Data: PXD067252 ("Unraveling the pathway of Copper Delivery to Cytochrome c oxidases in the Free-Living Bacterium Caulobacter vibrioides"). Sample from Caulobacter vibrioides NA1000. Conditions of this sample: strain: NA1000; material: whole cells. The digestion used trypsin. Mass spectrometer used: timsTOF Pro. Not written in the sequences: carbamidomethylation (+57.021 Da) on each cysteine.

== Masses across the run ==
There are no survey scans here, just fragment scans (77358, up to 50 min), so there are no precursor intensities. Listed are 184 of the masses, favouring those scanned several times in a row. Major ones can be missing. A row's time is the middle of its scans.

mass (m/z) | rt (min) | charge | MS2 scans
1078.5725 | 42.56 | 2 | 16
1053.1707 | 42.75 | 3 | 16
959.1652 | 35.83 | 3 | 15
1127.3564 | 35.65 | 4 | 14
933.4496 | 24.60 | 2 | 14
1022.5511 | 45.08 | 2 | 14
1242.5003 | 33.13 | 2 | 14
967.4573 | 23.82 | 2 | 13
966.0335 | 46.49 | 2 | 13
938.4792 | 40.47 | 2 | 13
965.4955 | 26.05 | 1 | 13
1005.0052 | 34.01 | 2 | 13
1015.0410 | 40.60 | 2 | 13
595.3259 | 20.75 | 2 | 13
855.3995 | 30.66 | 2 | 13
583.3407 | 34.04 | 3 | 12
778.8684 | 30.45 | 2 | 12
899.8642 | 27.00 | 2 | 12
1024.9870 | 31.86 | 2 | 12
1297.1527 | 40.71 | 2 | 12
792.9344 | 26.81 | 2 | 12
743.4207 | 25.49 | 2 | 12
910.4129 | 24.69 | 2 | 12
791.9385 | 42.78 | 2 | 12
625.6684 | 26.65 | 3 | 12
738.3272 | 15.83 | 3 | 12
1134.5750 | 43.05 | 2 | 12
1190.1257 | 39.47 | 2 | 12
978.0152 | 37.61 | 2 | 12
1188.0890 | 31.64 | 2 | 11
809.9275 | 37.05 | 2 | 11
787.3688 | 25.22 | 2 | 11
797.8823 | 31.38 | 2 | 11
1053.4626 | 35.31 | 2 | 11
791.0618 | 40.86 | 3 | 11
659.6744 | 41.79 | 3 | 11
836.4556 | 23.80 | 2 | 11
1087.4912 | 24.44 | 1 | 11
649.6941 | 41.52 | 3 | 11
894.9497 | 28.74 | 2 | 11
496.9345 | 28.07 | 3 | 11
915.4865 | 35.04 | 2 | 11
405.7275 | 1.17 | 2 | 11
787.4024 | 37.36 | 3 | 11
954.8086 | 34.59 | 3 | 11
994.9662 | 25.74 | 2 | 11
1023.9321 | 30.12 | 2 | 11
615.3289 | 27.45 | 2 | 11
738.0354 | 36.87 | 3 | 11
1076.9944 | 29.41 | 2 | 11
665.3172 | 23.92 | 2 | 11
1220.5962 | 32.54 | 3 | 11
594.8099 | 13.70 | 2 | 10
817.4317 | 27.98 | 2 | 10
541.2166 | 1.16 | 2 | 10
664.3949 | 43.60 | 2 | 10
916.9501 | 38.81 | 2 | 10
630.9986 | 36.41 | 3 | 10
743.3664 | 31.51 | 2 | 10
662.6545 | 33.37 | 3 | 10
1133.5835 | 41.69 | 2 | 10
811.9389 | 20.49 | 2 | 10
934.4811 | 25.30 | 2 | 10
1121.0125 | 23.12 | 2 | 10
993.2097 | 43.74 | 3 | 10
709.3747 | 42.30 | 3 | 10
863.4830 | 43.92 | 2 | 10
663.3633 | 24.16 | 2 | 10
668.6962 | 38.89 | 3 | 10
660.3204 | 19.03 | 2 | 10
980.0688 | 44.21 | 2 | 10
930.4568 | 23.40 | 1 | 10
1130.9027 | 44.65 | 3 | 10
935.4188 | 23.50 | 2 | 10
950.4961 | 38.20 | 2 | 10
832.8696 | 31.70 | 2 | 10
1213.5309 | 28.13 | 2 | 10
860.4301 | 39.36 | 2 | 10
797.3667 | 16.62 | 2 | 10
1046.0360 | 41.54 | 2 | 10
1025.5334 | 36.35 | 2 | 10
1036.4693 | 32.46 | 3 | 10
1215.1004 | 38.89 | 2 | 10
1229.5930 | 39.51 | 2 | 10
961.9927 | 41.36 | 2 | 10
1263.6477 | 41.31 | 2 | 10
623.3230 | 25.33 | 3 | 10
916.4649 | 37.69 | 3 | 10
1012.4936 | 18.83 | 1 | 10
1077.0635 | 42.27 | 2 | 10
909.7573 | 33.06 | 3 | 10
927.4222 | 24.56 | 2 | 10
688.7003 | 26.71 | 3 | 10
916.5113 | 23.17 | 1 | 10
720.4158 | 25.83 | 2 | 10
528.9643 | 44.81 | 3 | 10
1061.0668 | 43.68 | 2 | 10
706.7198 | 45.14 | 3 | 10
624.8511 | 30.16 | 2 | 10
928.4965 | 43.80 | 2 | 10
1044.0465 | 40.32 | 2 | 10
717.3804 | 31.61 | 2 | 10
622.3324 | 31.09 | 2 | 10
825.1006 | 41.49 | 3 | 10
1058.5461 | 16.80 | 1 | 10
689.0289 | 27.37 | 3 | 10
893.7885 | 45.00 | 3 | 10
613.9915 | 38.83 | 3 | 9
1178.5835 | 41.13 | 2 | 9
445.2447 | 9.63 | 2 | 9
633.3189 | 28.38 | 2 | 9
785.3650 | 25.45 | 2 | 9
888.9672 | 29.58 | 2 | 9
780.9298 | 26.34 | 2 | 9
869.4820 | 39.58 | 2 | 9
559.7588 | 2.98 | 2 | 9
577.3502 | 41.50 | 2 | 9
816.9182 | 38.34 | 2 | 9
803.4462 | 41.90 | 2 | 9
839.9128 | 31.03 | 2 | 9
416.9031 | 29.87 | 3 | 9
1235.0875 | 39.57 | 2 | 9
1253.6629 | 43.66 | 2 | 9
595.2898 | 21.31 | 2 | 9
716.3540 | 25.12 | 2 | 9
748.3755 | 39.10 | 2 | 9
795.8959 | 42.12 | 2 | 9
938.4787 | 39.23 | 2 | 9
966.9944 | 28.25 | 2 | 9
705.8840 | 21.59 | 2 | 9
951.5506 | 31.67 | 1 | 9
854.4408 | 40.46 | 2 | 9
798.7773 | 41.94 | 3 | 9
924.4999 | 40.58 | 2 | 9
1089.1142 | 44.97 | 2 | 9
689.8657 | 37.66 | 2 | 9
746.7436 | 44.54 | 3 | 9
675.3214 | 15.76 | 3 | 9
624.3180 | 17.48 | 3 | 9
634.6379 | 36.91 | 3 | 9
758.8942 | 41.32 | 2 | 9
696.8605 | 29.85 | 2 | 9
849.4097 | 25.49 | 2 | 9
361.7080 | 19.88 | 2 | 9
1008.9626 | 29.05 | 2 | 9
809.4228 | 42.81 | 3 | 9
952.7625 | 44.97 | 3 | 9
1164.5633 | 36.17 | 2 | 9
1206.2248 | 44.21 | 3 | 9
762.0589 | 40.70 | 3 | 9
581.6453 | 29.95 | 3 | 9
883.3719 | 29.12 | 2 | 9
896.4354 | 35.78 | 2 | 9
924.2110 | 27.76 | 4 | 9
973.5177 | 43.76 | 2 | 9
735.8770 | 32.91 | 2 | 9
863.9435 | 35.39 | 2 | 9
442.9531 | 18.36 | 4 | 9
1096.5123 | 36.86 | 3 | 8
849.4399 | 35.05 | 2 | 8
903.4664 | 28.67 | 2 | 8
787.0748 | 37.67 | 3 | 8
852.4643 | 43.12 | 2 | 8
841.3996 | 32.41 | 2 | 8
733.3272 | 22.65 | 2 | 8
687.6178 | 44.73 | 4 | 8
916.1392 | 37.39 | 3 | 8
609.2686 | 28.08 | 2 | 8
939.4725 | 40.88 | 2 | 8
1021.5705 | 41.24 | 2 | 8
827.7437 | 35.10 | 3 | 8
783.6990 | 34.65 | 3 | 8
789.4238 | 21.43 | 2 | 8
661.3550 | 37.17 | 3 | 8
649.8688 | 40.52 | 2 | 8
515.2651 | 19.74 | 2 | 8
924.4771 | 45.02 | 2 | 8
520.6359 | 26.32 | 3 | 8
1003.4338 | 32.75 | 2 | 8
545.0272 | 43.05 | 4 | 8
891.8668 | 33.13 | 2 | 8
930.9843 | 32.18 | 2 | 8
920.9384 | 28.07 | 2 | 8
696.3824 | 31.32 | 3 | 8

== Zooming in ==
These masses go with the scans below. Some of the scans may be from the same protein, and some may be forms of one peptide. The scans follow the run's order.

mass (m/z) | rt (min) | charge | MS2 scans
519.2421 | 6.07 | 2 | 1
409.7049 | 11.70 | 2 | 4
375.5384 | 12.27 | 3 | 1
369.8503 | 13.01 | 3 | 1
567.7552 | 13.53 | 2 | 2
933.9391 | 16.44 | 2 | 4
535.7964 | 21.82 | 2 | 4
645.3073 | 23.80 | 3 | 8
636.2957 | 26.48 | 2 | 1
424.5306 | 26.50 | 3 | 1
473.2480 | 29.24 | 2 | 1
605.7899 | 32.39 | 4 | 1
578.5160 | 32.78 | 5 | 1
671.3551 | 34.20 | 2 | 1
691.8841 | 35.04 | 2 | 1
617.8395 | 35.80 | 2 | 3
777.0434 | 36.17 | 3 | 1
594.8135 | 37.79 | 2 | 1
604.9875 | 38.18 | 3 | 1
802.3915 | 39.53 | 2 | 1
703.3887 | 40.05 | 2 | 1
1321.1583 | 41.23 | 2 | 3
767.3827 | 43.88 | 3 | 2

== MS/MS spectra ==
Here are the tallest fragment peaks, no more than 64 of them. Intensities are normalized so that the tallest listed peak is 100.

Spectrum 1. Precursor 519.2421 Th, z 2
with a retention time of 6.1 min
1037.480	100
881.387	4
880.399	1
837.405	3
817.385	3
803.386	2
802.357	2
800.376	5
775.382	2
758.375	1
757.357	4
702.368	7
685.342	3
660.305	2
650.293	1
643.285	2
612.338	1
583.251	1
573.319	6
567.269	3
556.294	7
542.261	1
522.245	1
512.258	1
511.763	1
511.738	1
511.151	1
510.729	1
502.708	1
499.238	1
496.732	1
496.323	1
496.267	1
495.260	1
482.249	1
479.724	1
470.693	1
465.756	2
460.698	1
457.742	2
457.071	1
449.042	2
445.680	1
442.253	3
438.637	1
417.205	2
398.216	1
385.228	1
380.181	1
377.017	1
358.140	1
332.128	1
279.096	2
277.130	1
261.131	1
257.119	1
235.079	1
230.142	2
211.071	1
Best hit: GYDENQRR
Confidence: good
Next best: none found
What each peak is: y3-NH3 at 442.253, parent-NH3++ at 510.729, y4-NH3 at 556.294, y4 at 573.319, y5-NH3 at 685.342, y5 at 702.368, y6-NH3 at 800.376, y6 at 817.385, parent at 1037.480

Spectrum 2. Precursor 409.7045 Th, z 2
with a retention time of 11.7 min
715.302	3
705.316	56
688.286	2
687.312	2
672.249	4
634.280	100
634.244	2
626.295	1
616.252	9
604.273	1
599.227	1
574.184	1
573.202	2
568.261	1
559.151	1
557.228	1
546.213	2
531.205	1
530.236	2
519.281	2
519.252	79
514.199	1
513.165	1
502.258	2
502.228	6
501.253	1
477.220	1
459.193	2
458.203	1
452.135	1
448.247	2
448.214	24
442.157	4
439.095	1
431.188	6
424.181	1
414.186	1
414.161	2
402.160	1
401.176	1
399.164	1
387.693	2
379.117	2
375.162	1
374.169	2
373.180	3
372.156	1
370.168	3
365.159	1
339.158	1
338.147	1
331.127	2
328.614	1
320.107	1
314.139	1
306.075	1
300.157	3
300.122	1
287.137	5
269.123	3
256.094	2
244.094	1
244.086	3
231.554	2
Best hit: LADAGSER
Confidence: firm
Next best: none found
What each peak is: int DAG at 244.094, y2-NH3 at 287.137, b3 at 300.157, int DAGS at 331.127, y3-H2O at 373.180, y3-NH3 at 374.169, y4-NH3 at 431.188, y4 at 448.214, y5-NH3 at 502.228, y5 at 519.252, y6 at 634.280, y7-H2O at 687.312, y7-NH3 at 688.286, y7 at 705.316

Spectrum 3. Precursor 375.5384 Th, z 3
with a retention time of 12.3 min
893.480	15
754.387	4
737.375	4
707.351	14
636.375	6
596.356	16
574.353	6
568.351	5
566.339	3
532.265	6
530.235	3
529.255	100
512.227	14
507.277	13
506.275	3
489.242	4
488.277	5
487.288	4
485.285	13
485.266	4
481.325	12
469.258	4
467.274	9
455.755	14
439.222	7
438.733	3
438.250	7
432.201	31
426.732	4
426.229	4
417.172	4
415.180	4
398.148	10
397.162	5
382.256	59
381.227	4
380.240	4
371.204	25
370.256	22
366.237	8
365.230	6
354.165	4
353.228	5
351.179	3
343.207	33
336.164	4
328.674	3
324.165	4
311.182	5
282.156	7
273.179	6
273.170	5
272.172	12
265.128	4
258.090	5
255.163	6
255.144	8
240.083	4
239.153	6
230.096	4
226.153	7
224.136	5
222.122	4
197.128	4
Best hit: DVRPKPCPR
Confidence: firm
Next best: none found
What each peak is: int PK at 226.153, int PC-CO at 230.096, y2-NH3 at 255.144, int PC at 258.090, y4++ at 265.128, y2 at 272.172, a3 at 343.207, int VRP at 353.228, b3 at 371.204, int RPK at 382.256, y3-NH3 at 415.180, y3 at 432.201, y7++ at 455.755, int VRPK at 481.325, y4-NH3 at 512.227, y4 at 529.255, b5 at 596.356, y6-NH3 at 737.375, y7-NH3 at 893.480

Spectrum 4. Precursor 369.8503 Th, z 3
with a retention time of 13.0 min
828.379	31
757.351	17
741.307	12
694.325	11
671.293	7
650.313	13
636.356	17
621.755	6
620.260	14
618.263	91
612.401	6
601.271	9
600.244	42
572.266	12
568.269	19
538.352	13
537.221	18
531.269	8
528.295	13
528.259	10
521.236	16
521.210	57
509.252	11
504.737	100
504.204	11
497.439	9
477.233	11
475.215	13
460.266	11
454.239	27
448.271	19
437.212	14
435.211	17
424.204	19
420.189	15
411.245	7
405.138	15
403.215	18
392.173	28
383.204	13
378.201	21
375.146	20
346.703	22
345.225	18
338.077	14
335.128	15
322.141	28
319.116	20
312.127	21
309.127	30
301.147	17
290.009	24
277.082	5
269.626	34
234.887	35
Best hit: VYARPEGCR
Confidence: firm
Next best: none found
What each peak is: y3-NH3 at 375.146, b7-H2O++ at 378.201, int RPE at 383.204, y3 at 392.173, int ARPE at 454.239, y8++ at 504.737, y4 at 521.210, y5-H2O at 600.244, y5 at 618.263, y6-NH3 at 757.351, y7-NH3 at 828.379

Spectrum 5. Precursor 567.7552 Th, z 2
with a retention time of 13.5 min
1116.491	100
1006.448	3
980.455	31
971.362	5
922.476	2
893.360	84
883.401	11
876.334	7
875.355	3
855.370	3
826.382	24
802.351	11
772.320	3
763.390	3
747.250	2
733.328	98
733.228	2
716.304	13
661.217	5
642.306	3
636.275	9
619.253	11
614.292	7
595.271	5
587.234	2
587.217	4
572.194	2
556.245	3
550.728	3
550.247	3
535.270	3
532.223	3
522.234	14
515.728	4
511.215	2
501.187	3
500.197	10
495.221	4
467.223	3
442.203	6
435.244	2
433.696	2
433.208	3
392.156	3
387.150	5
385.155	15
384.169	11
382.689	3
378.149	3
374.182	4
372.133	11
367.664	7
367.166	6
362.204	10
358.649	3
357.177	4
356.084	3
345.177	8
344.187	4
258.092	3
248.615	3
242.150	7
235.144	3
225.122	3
Best hit: QICPNCQSK
Confidence: firm
Next best: none found
What each peak is: b2-NH3 at 225.122, b2 at 242.150, int CP at 258.092, y3-H2O at 344.187, y3-NH3 at 345.177, y6-NH3++ at 358.649, y3 at 362.204, y6++ at 367.166, int CPN at 372.133, a3 at 374.182, b3-H2O at 384.169, b3-NH3 at 385.155, y4 at 522.234, b5-H2O at 595.271, y5-NH3 at 619.253, y5 at 636.275, y6-NH3 at 716.304, y6 at 733.328, y7-H2O at 875.355, y7-NH3 at 876.334, y7 at 893.360, b8-NH3 at 971.362, y8 at 1006.448

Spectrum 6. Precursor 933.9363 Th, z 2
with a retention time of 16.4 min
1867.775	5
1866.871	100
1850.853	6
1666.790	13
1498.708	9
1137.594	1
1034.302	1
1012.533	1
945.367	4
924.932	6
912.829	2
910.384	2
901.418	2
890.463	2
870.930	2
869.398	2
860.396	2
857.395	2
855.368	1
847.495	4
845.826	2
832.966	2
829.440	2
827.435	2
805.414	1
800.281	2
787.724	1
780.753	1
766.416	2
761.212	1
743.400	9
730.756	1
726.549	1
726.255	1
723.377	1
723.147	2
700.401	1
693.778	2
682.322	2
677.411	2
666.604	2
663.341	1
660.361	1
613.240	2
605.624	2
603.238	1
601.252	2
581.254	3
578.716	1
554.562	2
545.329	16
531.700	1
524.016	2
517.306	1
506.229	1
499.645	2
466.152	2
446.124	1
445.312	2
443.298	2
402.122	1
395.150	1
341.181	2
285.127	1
Best hit: EAPAPEGEEGAEGEAPAKK
Confidence: good
Next best: none found
What each peak is: y4 at 443.298, y7 at 700.401, y8 at 829.440, b9 at 910.384, parent-H2O++ at 924.932, y15 at 1498.708, y17 at 1666.790, parent at 1866.871

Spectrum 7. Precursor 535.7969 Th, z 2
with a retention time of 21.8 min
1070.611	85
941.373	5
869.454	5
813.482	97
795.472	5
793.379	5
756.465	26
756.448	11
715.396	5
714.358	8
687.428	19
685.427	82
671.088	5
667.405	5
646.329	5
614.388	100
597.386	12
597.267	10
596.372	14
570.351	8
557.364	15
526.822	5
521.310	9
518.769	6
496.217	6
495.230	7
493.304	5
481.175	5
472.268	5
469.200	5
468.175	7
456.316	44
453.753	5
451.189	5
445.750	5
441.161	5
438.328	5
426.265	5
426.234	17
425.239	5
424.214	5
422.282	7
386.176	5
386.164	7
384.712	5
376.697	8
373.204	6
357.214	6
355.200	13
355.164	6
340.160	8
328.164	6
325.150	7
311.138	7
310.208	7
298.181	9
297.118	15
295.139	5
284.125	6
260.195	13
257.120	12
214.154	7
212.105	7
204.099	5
Best hit: GAEGAAGTPVIK
Confidence: firm
Next best: none found
What each peak is: y2 at 260.195, b4-H2O at 297.118, int GTPV at 355.200, b5 at 386.164, y4 at 456.316, b7-H2O at 496.217, y5 at 557.364, y6-H2O at 596.372, b8-H2O at 597.267, y6 at 614.388, y7-H2O at 667.405, y7 at 685.427, y8 at 756.465, b10-H2O at 793.379, y9-H2O at 795.472, y9 at 813.482

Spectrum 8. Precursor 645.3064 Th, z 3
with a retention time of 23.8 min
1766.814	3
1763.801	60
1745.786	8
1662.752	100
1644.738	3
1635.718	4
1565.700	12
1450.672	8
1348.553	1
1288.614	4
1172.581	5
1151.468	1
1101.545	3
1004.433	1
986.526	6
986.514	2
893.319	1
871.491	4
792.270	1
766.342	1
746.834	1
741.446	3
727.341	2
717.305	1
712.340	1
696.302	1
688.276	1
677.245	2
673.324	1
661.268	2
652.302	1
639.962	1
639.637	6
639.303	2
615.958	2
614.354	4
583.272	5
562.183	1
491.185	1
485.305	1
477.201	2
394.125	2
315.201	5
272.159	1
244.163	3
Best hit: AVTPDYDADDEKEAVAPK
Confidence: firm
Next best: none found
What each peak is: y2 at 244.163, b3 at 272.159, y3 at 315.201, int DYD at 394.125, int TPDY at 477.201, y5 at 485.305, y6 at 614.354, parent-H2O+++ at 639.303, parent-NH3+++ at 639.637, int PDYDAD at 677.245, y8 at 871.491, y9 at 986.514, y10 at 1101.545, y11 at 1172.581, y13 at 1450.672, y14 at 1565.700, y15-H2O at 1644.738, y15 at 1662.752, y16-H2O at 1745.786, y16 at 1763.801

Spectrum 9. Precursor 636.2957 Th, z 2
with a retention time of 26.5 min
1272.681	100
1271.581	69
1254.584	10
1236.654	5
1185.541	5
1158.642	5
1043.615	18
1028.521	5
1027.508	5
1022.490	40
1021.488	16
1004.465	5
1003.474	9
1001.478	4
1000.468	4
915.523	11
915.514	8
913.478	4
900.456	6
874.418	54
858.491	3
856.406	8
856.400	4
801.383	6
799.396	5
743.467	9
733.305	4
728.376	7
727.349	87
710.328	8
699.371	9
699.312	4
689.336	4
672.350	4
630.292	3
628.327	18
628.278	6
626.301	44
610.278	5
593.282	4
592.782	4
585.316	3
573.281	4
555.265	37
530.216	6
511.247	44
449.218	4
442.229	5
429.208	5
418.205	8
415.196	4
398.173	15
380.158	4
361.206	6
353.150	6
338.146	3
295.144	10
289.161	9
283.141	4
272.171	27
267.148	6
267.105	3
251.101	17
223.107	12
Best hit: SYFFTAHENR
Confidence: firm
Next best: none found
What each peak is: a2 at 223.107, b2 at 251.101, int FF-CO at 267.148, y2 at 289.161, int FF at 295.144, int AHE at 338.146, b3-H2O at 380.158, b3 at 398.173, y3 at 418.205, y8++ at 511.247, y4 at 555.265, y9++ at 592.782, y9++ M+1 at 593.282, y5 at 626.301, b5-H2O at 628.278, b6-H2O at 699.312, y6-NH3 at 710.328, y6 at 727.349, y7-H2O at 856.406, y7 at 874.418, y8-H2O at 1003.474, y8-NH3 at 1004.465, y8 at 1021.488, parent at 1271.581
Probable second peptide in the scan: NDKGDVVALDVK, 2+, precursor 636.84. Ions: y3 at 361.206, b4 at 415.196, y7 at 743.467, b8 at 799.396, y8 at 858.491, y9 at 915.514, b10 at 1027.508, y10 at 1043.615, y11 at 1158.642

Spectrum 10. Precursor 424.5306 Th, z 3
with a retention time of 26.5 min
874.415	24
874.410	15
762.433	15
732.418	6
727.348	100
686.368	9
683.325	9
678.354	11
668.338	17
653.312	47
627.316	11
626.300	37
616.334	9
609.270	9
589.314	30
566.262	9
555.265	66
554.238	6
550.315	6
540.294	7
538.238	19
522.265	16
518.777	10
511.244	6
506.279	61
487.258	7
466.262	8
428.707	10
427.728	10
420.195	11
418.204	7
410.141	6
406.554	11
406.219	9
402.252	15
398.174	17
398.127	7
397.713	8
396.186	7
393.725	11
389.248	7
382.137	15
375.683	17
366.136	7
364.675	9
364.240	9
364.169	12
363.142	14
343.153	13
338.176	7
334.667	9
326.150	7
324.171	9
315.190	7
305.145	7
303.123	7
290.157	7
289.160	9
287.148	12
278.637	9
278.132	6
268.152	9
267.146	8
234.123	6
Same neutral mass as scan 9, in a different charge state and at about the same time. Recurring here: scan 9's b3, y2, y3, y4, y5, y6, y7 and y8++.
Best hit: SYFFTAHENR
Confidence: firm
Next best: none found
What each peak is: y4++ at 278.132, y2 at 289.160, y5-NH3++ at 305.145, b3 at 398.174, y3 at 418.204, y7-H2O++ at 428.707, y8++ at 511.244, y4-NH3 at 538.238, y4 at 555.265, y5-NH3 at 609.270, y5 at 626.300, y6 at 727.348, y7 at 874.415

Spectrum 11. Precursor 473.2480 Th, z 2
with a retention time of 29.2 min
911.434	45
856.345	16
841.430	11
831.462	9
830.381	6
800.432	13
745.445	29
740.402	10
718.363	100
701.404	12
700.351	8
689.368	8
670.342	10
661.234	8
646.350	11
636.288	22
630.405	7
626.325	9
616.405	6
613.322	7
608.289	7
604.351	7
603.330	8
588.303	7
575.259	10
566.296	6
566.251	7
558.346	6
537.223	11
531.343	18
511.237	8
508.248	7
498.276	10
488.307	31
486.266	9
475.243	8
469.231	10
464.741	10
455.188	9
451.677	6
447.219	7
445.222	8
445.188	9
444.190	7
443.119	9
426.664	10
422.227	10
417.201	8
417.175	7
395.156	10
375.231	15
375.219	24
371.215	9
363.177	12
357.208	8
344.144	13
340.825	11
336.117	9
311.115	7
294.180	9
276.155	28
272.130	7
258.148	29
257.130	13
Best hit: NLDDLVEK
Confidence: firm
Next best: none found
What each peak is: y2-H2O at 258.148, y2 at 276.155, int LDD at 344.144, y3-H2O at 357.208, y3 at 375.219, parent-NH3++ at 464.741, y4 at 488.307, y5 at 603.330, b6 at 670.342, y6-H2O at 700.351, y6 at 718.363, y7 at 831.462

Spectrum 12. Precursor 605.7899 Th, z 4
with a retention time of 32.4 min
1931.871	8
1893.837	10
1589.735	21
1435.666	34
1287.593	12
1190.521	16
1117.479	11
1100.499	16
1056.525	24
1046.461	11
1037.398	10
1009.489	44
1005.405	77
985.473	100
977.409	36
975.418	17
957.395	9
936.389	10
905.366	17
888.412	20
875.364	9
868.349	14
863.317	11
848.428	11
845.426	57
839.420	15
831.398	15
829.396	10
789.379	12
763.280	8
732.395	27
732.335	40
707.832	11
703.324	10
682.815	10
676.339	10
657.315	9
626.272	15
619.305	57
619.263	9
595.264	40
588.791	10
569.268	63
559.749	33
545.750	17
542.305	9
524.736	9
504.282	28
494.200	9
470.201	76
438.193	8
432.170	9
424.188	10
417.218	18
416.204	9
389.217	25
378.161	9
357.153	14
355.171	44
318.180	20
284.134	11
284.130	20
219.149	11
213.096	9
Best hit: FVAATDAGHDEHLAPGVYVDAAGH
Confidence: firm
Next best: none found
What each peak is: y2 at 213.096, a2 at 219.149, y3 at 284.134, b3 at 318.180, y4 at 355.171, b4 at 389.217, y8++ at 416.204, y5 at 470.201, y6 at 569.268, b12++ at 626.272, b7 at 676.339, b13++ at 682.815, y7 at 732.335, y8 at 831.398, y9 at 888.412, y10 at 985.473, y11 at 1056.525, b14 at 1435.666, b16 at 1589.735

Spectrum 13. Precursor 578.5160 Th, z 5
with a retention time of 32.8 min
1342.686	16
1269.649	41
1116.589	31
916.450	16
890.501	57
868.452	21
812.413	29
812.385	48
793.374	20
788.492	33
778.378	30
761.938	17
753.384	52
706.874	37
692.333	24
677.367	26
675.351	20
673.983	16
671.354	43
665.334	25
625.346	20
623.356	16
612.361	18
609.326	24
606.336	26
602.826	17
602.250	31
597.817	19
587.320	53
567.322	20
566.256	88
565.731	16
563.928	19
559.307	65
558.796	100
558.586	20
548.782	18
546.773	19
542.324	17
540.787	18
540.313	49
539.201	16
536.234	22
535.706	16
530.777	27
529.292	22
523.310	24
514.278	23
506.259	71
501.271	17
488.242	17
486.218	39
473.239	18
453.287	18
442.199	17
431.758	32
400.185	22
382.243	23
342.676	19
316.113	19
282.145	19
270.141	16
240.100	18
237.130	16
Best hit: AKTPAAAPTATDPVAIAGPAPETIAVHGHR
Confidence: tentative
Next best: none found
What each peak is: int PTATD at 486.218, y9-H2O++ at 501.271, y4 at 506.259, b6 at 540.313, b12++ at 548.782, y10++ at 558.796, int PAPETI at 609.326, y13++ at 671.354, y14++ at 706.874, y8 at 890.501, y10 at 1116.589

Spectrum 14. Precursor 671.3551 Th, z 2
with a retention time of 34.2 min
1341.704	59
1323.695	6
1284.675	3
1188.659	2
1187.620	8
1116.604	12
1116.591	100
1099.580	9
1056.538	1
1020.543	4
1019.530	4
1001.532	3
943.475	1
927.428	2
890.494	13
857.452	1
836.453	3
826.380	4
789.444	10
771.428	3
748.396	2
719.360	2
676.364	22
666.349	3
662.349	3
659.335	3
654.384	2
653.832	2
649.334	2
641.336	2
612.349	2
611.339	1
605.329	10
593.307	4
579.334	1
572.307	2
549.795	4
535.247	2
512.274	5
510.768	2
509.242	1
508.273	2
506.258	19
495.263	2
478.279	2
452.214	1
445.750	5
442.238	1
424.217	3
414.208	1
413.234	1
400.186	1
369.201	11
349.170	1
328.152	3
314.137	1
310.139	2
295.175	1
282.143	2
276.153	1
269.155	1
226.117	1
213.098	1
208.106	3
Best hit: GPAPETIAVHGHR
Confidence: firm
Next best: none found
What each peak is: b3-H2O at 208.106, b3 at 226.117, int PET-H2O at 310.139, int PET at 328.152, y3 at 369.201, a5 at 424.217, y8++ at 445.750, b5 at 452.214, y4 at 506.258, int PETIA at 512.274, b6-H2O at 535.247, y10-H2O++ at 549.795, y5 at 605.329, int PETIAV at 611.339, y6-NH3 at 659.335, parent-H2O++ at 662.349, b7 at 666.349, y6 at 676.364, b8-H2O at 719.360, y7 at 789.444, b9 at 836.453, y8 at 890.494, y9-H2O at 1001.532, y9 at 1019.530, y10-NH3 at 1099.580, y10 at 1116.591, y11 at 1187.620, y12 at 1284.675, parent at 1341.704

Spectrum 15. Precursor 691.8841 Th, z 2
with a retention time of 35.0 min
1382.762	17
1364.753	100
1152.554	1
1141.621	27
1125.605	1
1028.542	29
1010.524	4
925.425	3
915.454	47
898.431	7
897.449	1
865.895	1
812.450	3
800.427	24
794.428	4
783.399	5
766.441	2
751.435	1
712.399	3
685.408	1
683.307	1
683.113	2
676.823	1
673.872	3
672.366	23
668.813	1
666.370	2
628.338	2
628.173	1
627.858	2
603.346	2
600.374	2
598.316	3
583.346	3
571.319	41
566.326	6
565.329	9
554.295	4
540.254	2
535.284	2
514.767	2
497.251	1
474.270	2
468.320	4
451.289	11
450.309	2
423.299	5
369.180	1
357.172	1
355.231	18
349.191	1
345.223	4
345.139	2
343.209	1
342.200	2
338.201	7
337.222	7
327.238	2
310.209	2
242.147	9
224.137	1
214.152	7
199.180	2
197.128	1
Best hit: QILIDQTPEGLR
Confidence: firm
Next best: none found
What each peak is: a2 at 214.152, b2-H2O at 224.137, b2 at 242.147, a3 at 327.238, b3-H2O at 337.222, int LID at 342.200, int DQT at 345.139, y3 at 345.223, b3 at 355.231, b4-H2O at 450.309, b4-NH3 at 451.289, b4 at 468.320, y4 at 474.270, y9++ at 514.767, y5-NH3 at 554.295, b5-H2O at 565.329, b5-NH3 at 566.326, y5 at 571.319, b5 at 583.346, y11++ at 627.858, y6 at 672.366, y7-NH3 at 783.399, b7-H2O at 794.428, y7 at 800.427, b7 at 812.450, y8-H2O at 897.449, y8-NH3 at 898.431, y8 at 915.454, y9-H2O at 1010.524, y9 at 1028.542, y10 at 1141.621, parent at 1382.762

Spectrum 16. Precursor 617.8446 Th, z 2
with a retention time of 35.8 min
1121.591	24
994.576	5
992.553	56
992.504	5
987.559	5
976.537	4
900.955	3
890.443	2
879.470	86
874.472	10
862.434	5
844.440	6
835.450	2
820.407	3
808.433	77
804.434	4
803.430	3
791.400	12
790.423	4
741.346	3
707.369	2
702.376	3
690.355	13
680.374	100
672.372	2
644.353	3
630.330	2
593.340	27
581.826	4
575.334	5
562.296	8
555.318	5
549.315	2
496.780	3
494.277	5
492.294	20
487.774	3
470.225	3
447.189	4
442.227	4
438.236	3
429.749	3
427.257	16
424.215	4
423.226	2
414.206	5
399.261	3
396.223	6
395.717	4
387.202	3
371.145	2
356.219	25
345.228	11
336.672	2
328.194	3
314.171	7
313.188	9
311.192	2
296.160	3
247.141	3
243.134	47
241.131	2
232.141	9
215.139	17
Best hit: IELAQSTFIGR
Confidence: firm
Next best: none found
What each peak is: a2 at 215.139, y2 at 232.141, b2 at 243.134, int ELA-H2O at 296.160, int LAQ at 313.188, int ELA at 314.171, y3 at 345.228, b3 at 356.219, y7-H2O++ at 395.717, a4 at 399.261, b4 at 427.257, int ELAQ at 442.227, y9-H2O++ at 487.774, y4 at 492.294, y9++ at 496.780, b5 at 555.318, y5-H2O at 575.334, y5 at 593.340, y6 at 680.374, y7-H2O at 790.423, y7-NH3 at 791.400, y7 at 808.433, y8 at 879.470, y9 at 992.553, y10 at 1121.591
Probable second peptide in the scan: FVIALQNTATR, 2+, precursor 617.35. Ions: y5 at 562.296, y6 at 690.355, y8 at 874.472, y9 at 987.559

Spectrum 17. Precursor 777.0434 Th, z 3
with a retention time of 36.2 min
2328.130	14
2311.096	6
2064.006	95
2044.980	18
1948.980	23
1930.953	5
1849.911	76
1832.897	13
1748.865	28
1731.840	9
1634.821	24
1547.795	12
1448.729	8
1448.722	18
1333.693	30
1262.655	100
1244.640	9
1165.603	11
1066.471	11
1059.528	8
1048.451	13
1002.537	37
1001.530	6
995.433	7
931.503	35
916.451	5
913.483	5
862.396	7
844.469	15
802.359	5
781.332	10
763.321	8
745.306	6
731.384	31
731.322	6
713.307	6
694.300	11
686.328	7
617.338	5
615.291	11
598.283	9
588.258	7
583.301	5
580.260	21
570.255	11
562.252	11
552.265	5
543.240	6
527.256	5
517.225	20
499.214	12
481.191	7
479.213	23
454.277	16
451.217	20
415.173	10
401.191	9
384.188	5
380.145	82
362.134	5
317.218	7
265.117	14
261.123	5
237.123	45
Best hit: none found
Seems to contain ions of: TYDVTNSVDAPYASINYHIGK, 3+, precursor 776.71. Ions: b2 at 265.117, y3 at 317.218, b3 at 380.145, y4 at 454.277, b4 at 479.213, b5 at 580.260, y5 at 617.338, b6 at 694.300, y6 at 731.384, b7 at 781.332, y7 at 844.469, y8 at 931.503, b9 at 995.433, y9 at 1002.537, b10 at 1066.471, y10 at 1165.603, y11 at 1262.655, y12 at 1333.693, y13 at 1448.722, y14 at 1547.795, y15 at 1634.821, y16 at 1748.865, y17 at 1849.911, y18 at 1948.980, y19 at 2064.006

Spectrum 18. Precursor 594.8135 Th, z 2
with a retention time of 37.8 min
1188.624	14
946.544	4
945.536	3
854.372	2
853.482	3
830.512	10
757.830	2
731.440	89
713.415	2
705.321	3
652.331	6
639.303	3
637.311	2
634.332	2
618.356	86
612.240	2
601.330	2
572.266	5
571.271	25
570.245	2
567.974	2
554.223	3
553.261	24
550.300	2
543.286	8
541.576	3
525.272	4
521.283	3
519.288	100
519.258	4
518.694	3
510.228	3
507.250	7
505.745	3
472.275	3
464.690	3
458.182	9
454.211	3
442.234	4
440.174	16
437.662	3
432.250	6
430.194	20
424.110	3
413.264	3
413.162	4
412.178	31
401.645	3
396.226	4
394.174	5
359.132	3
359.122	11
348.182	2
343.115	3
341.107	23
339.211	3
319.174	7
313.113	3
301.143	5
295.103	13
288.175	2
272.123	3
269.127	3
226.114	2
Against scan 11, the neutral mass is about 243.13 Da heavier. Moved by the same mass: that scan's y2 to 519.288 (y4 here), y3 to 618.356 (y5 here), y4 to 731.440 (y6 here).
Best hit: NLDDLVEKSR
Confidence: good
Next best: none found
What each peak is: b4-H2O at 440.174, y4 at 519.288, b5-H2O at 553.261, b5 at 571.271, y5-NH3 at 601.330, y5 at 618.356, b6-H2O at 652.331, y6 at 731.440, parent at 1188.624

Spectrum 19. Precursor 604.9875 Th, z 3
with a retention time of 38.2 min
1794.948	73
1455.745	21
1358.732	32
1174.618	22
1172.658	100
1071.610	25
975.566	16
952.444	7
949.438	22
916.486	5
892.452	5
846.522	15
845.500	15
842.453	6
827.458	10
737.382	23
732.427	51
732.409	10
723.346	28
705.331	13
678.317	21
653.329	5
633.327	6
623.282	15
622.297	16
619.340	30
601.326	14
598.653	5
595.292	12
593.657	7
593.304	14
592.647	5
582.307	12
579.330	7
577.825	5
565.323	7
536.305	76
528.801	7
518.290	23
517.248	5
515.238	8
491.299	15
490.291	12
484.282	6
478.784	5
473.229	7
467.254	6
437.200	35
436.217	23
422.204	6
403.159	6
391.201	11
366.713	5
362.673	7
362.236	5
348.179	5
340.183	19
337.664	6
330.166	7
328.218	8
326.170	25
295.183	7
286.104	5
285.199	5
Best hit: QPLDWTPELLEQSKK via the M+1 peak
Confidence: good
Next best: none found
What each peak is: int PLD at 326.170, int PEL at 340.183, y3 at 362.236, y6++ at 366.713, int DWT at 403.159, b4-H2O at 436.217, b4-NH3 at 437.200, y4 at 490.291, y9++ at 536.305, y10-H2O++ at 577.825, parent-H2O+++ at 598.653, y5-H2O at 601.326, y5 at 619.340, b5-H2O at 622.297, b5-NH3 at 623.282, b6-H2O at 723.346, y6 at 732.427, y12++ at 737.382, y14++ at 842.453, y7 at 845.500, b8-H2O at 949.438, y9 at 1071.610, y10 at 1172.658, y11 at 1358.732, y12-H2O at 1455.745

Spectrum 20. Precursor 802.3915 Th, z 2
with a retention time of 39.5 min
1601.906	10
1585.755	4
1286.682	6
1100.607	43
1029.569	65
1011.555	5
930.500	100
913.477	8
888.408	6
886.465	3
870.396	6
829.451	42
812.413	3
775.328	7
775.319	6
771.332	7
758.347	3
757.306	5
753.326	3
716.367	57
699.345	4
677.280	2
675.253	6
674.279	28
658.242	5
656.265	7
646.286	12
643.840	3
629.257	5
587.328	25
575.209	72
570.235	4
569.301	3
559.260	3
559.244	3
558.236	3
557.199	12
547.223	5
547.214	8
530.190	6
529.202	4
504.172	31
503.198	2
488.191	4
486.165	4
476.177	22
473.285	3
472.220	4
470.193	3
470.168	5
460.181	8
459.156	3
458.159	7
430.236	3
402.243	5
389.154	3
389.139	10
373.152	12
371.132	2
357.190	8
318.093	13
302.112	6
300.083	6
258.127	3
Best hit: DSDWAVTLENANLR
Confidence: firm
Next best: none found
What each peak is: b3-H2O at 300.083, int DW at 302.112, b3 at 318.093, int WAV at 357.190, int DWA at 373.152, y3 at 402.243, int SDWA at 460.181, int DWAV at 472.220, y4 at 473.285, a4 at 476.177, b4-H2O at 486.165, b4 at 504.172, a5 at 547.214, b5-H2O at 557.199, b5 at 575.209, y5 at 587.328, y11++ at 643.840, a6 at 646.286, b6-H2O at 656.265, b6 at 674.279, y6-NH3 at 699.345, y6 at 716.367, b7 at 775.328, y7 at 829.451, b8-H2O at 870.396, b8 at 888.408, y8-NH3 at 913.477, y8 at 930.500, y9-H2O at 1011.555, y9 at 1029.569, y10 at 1100.607, y11 at 1286.682

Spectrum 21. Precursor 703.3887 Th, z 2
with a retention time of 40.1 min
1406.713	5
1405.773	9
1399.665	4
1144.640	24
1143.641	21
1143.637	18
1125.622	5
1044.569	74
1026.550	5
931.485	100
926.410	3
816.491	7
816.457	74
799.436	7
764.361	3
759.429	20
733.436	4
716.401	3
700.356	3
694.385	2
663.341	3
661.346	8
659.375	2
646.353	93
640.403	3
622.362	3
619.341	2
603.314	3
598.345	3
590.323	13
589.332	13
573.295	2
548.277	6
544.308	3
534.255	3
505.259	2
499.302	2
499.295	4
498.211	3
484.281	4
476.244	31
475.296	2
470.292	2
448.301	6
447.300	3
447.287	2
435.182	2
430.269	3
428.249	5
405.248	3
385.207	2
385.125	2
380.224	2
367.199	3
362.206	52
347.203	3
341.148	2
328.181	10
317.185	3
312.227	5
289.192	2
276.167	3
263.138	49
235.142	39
Best hit: YVVLDGLGIEATR
Confidence: firm
Next best: none found
What each peak is: a2 at 235.142, b2 at 263.138, y2 at 276.167, int VVL at 312.227, y3 at 347.203, b3 at 362.206, y7++ at 380.224, int VLDG at 385.207, b4 at 475.296, y4 at 476.244, y5 at 589.332, b5 at 590.323, y6 at 646.353, parent-H2O++ at 694.385, y7 at 759.429, b8-H2O at 799.436, y8 at 816.457, y9 at 931.485, y10-H2O at 1026.550, y10 at 1044.569, y11-H2O at 1125.622, y11 at 1143.637, y11 M+1 at 1144.640, parent at 1405.773

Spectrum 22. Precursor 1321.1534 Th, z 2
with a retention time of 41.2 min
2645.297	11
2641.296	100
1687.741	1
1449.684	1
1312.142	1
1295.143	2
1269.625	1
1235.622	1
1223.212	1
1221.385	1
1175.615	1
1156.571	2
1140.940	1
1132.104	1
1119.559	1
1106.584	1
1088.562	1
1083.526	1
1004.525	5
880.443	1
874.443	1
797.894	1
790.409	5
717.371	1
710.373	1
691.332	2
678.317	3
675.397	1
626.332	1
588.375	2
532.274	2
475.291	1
Best hit: LYEGDVLTLTSTNGGACVDSLNITK
Confidence: good
Next best: none found
What each peak is: y4 at 475.291, y5 at 588.375, y6 at 675.397, b7 at 790.409, b9 at 1004.525, parent-H2O++ at 1312.142, y14 at 1449.684, parent at 2641.296

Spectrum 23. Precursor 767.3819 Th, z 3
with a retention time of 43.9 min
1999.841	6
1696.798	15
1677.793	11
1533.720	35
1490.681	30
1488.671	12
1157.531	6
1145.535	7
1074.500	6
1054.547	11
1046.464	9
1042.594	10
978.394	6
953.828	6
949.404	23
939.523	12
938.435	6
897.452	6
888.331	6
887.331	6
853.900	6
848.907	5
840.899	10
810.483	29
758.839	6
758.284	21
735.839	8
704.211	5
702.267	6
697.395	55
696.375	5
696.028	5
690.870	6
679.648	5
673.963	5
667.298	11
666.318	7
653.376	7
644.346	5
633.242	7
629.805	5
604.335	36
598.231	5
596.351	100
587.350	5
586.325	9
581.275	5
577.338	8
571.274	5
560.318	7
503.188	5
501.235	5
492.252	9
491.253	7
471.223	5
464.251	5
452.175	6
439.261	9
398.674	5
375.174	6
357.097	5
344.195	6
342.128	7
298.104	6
Best hit: LTFELPDEETADELTPNLPR
Confidence: good
Next best: none found
What each peak is: int PDE at 342.128, b3-H2O at 344.195, b4 at 491.253, b5-H2O at 586.325, y5 at 596.351, b5 at 604.335, y6 at 697.395, y7 at 810.483, y15++ at 848.907, y8 at 939.523, y9 at 1054.547, b9 at 1074.500, b10-H2O at 1157.531, y15 at 1696.798

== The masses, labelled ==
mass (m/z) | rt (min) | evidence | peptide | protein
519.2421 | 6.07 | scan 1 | GYDENQRR | Colicin V production protein CvpA (A0A0H3CA62)
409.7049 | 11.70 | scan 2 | LADAGSER | mreC
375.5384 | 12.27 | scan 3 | DVRPKPCPR | stpB
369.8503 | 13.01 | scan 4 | VYARPEGCR | stpB
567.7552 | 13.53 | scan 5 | QICPNCQSK | TIGR02300 family protein (A0A0H3CDT2)
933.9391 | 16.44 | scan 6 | EAPAPEGEEGAEGEAPAKK | fliL
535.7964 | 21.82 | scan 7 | GAEGAAGTPVIK | fliL
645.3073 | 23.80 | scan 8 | AVTPDYDADDEKEAVAPK | TIGR02300 family protein (A0A0H3CDT2)
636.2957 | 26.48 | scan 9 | SYFFTAHENR | mreC
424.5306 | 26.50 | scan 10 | SYFFTAHENR | mreC
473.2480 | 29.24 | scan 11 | NLDDLVEK | Colicin V production protein CvpA (A0A0H3CA62)
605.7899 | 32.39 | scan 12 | FVAATDAGHDEHLAPGVYVDAAGH | Zinc-finger domain protein (A0A0H3C5C9)
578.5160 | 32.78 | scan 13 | AKTPAAAPTATDPVAIAGPAPETIAVHGHR (uncertain) | Zinc-finger domain protein (A0A0H3C5C9), if the peptide is right
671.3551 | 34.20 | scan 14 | GPAPETIAVHGHR | Zinc-finger domain protein (A0A0H3C5C9)
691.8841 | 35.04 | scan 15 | QILIDQTPEGLR | Chemotaxis motB protein (A0A0H3C8L1)
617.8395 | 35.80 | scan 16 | IELAQSTFIGR | stpB
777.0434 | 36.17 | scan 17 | unknown | -
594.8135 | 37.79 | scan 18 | NLDDLVEKSR | Colicin V production protein CvpA (A0A0H3CA62)
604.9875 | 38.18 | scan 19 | QPLDWTPELLEQSKK via the M+1 peak | cysS
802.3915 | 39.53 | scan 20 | DSDWAVTLENANLR | stpB
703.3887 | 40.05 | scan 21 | YVVLDGLGIEATR | stpB
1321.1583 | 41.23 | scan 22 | LYEGDVLTLTSTNGGACVDSLNITK | stpB
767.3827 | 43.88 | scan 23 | LTFELPDEETADELTPNLPR | fliL

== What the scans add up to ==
- Scans 1, 11 and 18: 3 peptides of Colicin V production protein CvpA (CCNA_01731, A0A0H3CA62). These scans cover residues 188-205 of its 205 residues.
- Scans 2, 9 and 10: 2 peptides of Cell shape-determining protein MreC (mreC, B8H610). These scans cover residues 81-90 and 148-155 of its 346 residues.
- Scans 3, 4, 16, 20, 21 and 22: 6 peptides of Stalk cross-band protein StpB (stpB, A0A0H3CAY8). These scans cover residues 59-67, 109-133, 168-180, 217-227, 328-341 and 391-399 of its 474 residues.
- Scans 5 and 8: 2 peptides of TIGR02300 family protein (CCNA_03705, A0A0H3CDT2). These scans cover residues 10-18 and 51-68 of its 156 residues.
- Scans 6, 7 and 23: 3 peptides of Flagellar FliL protein (fliL, B8GXB6). These scans cover residues 8-26, 89-100 and 132-151 of its 205 residues.
- Scans 12 and 14: 2 peptides of Zinc-finger domain protein (CCNA_00189, A0A0H3C5C9). These scans cover residues 19-31 and 65-88 of its 88 residues. Scan 13 may belong here too.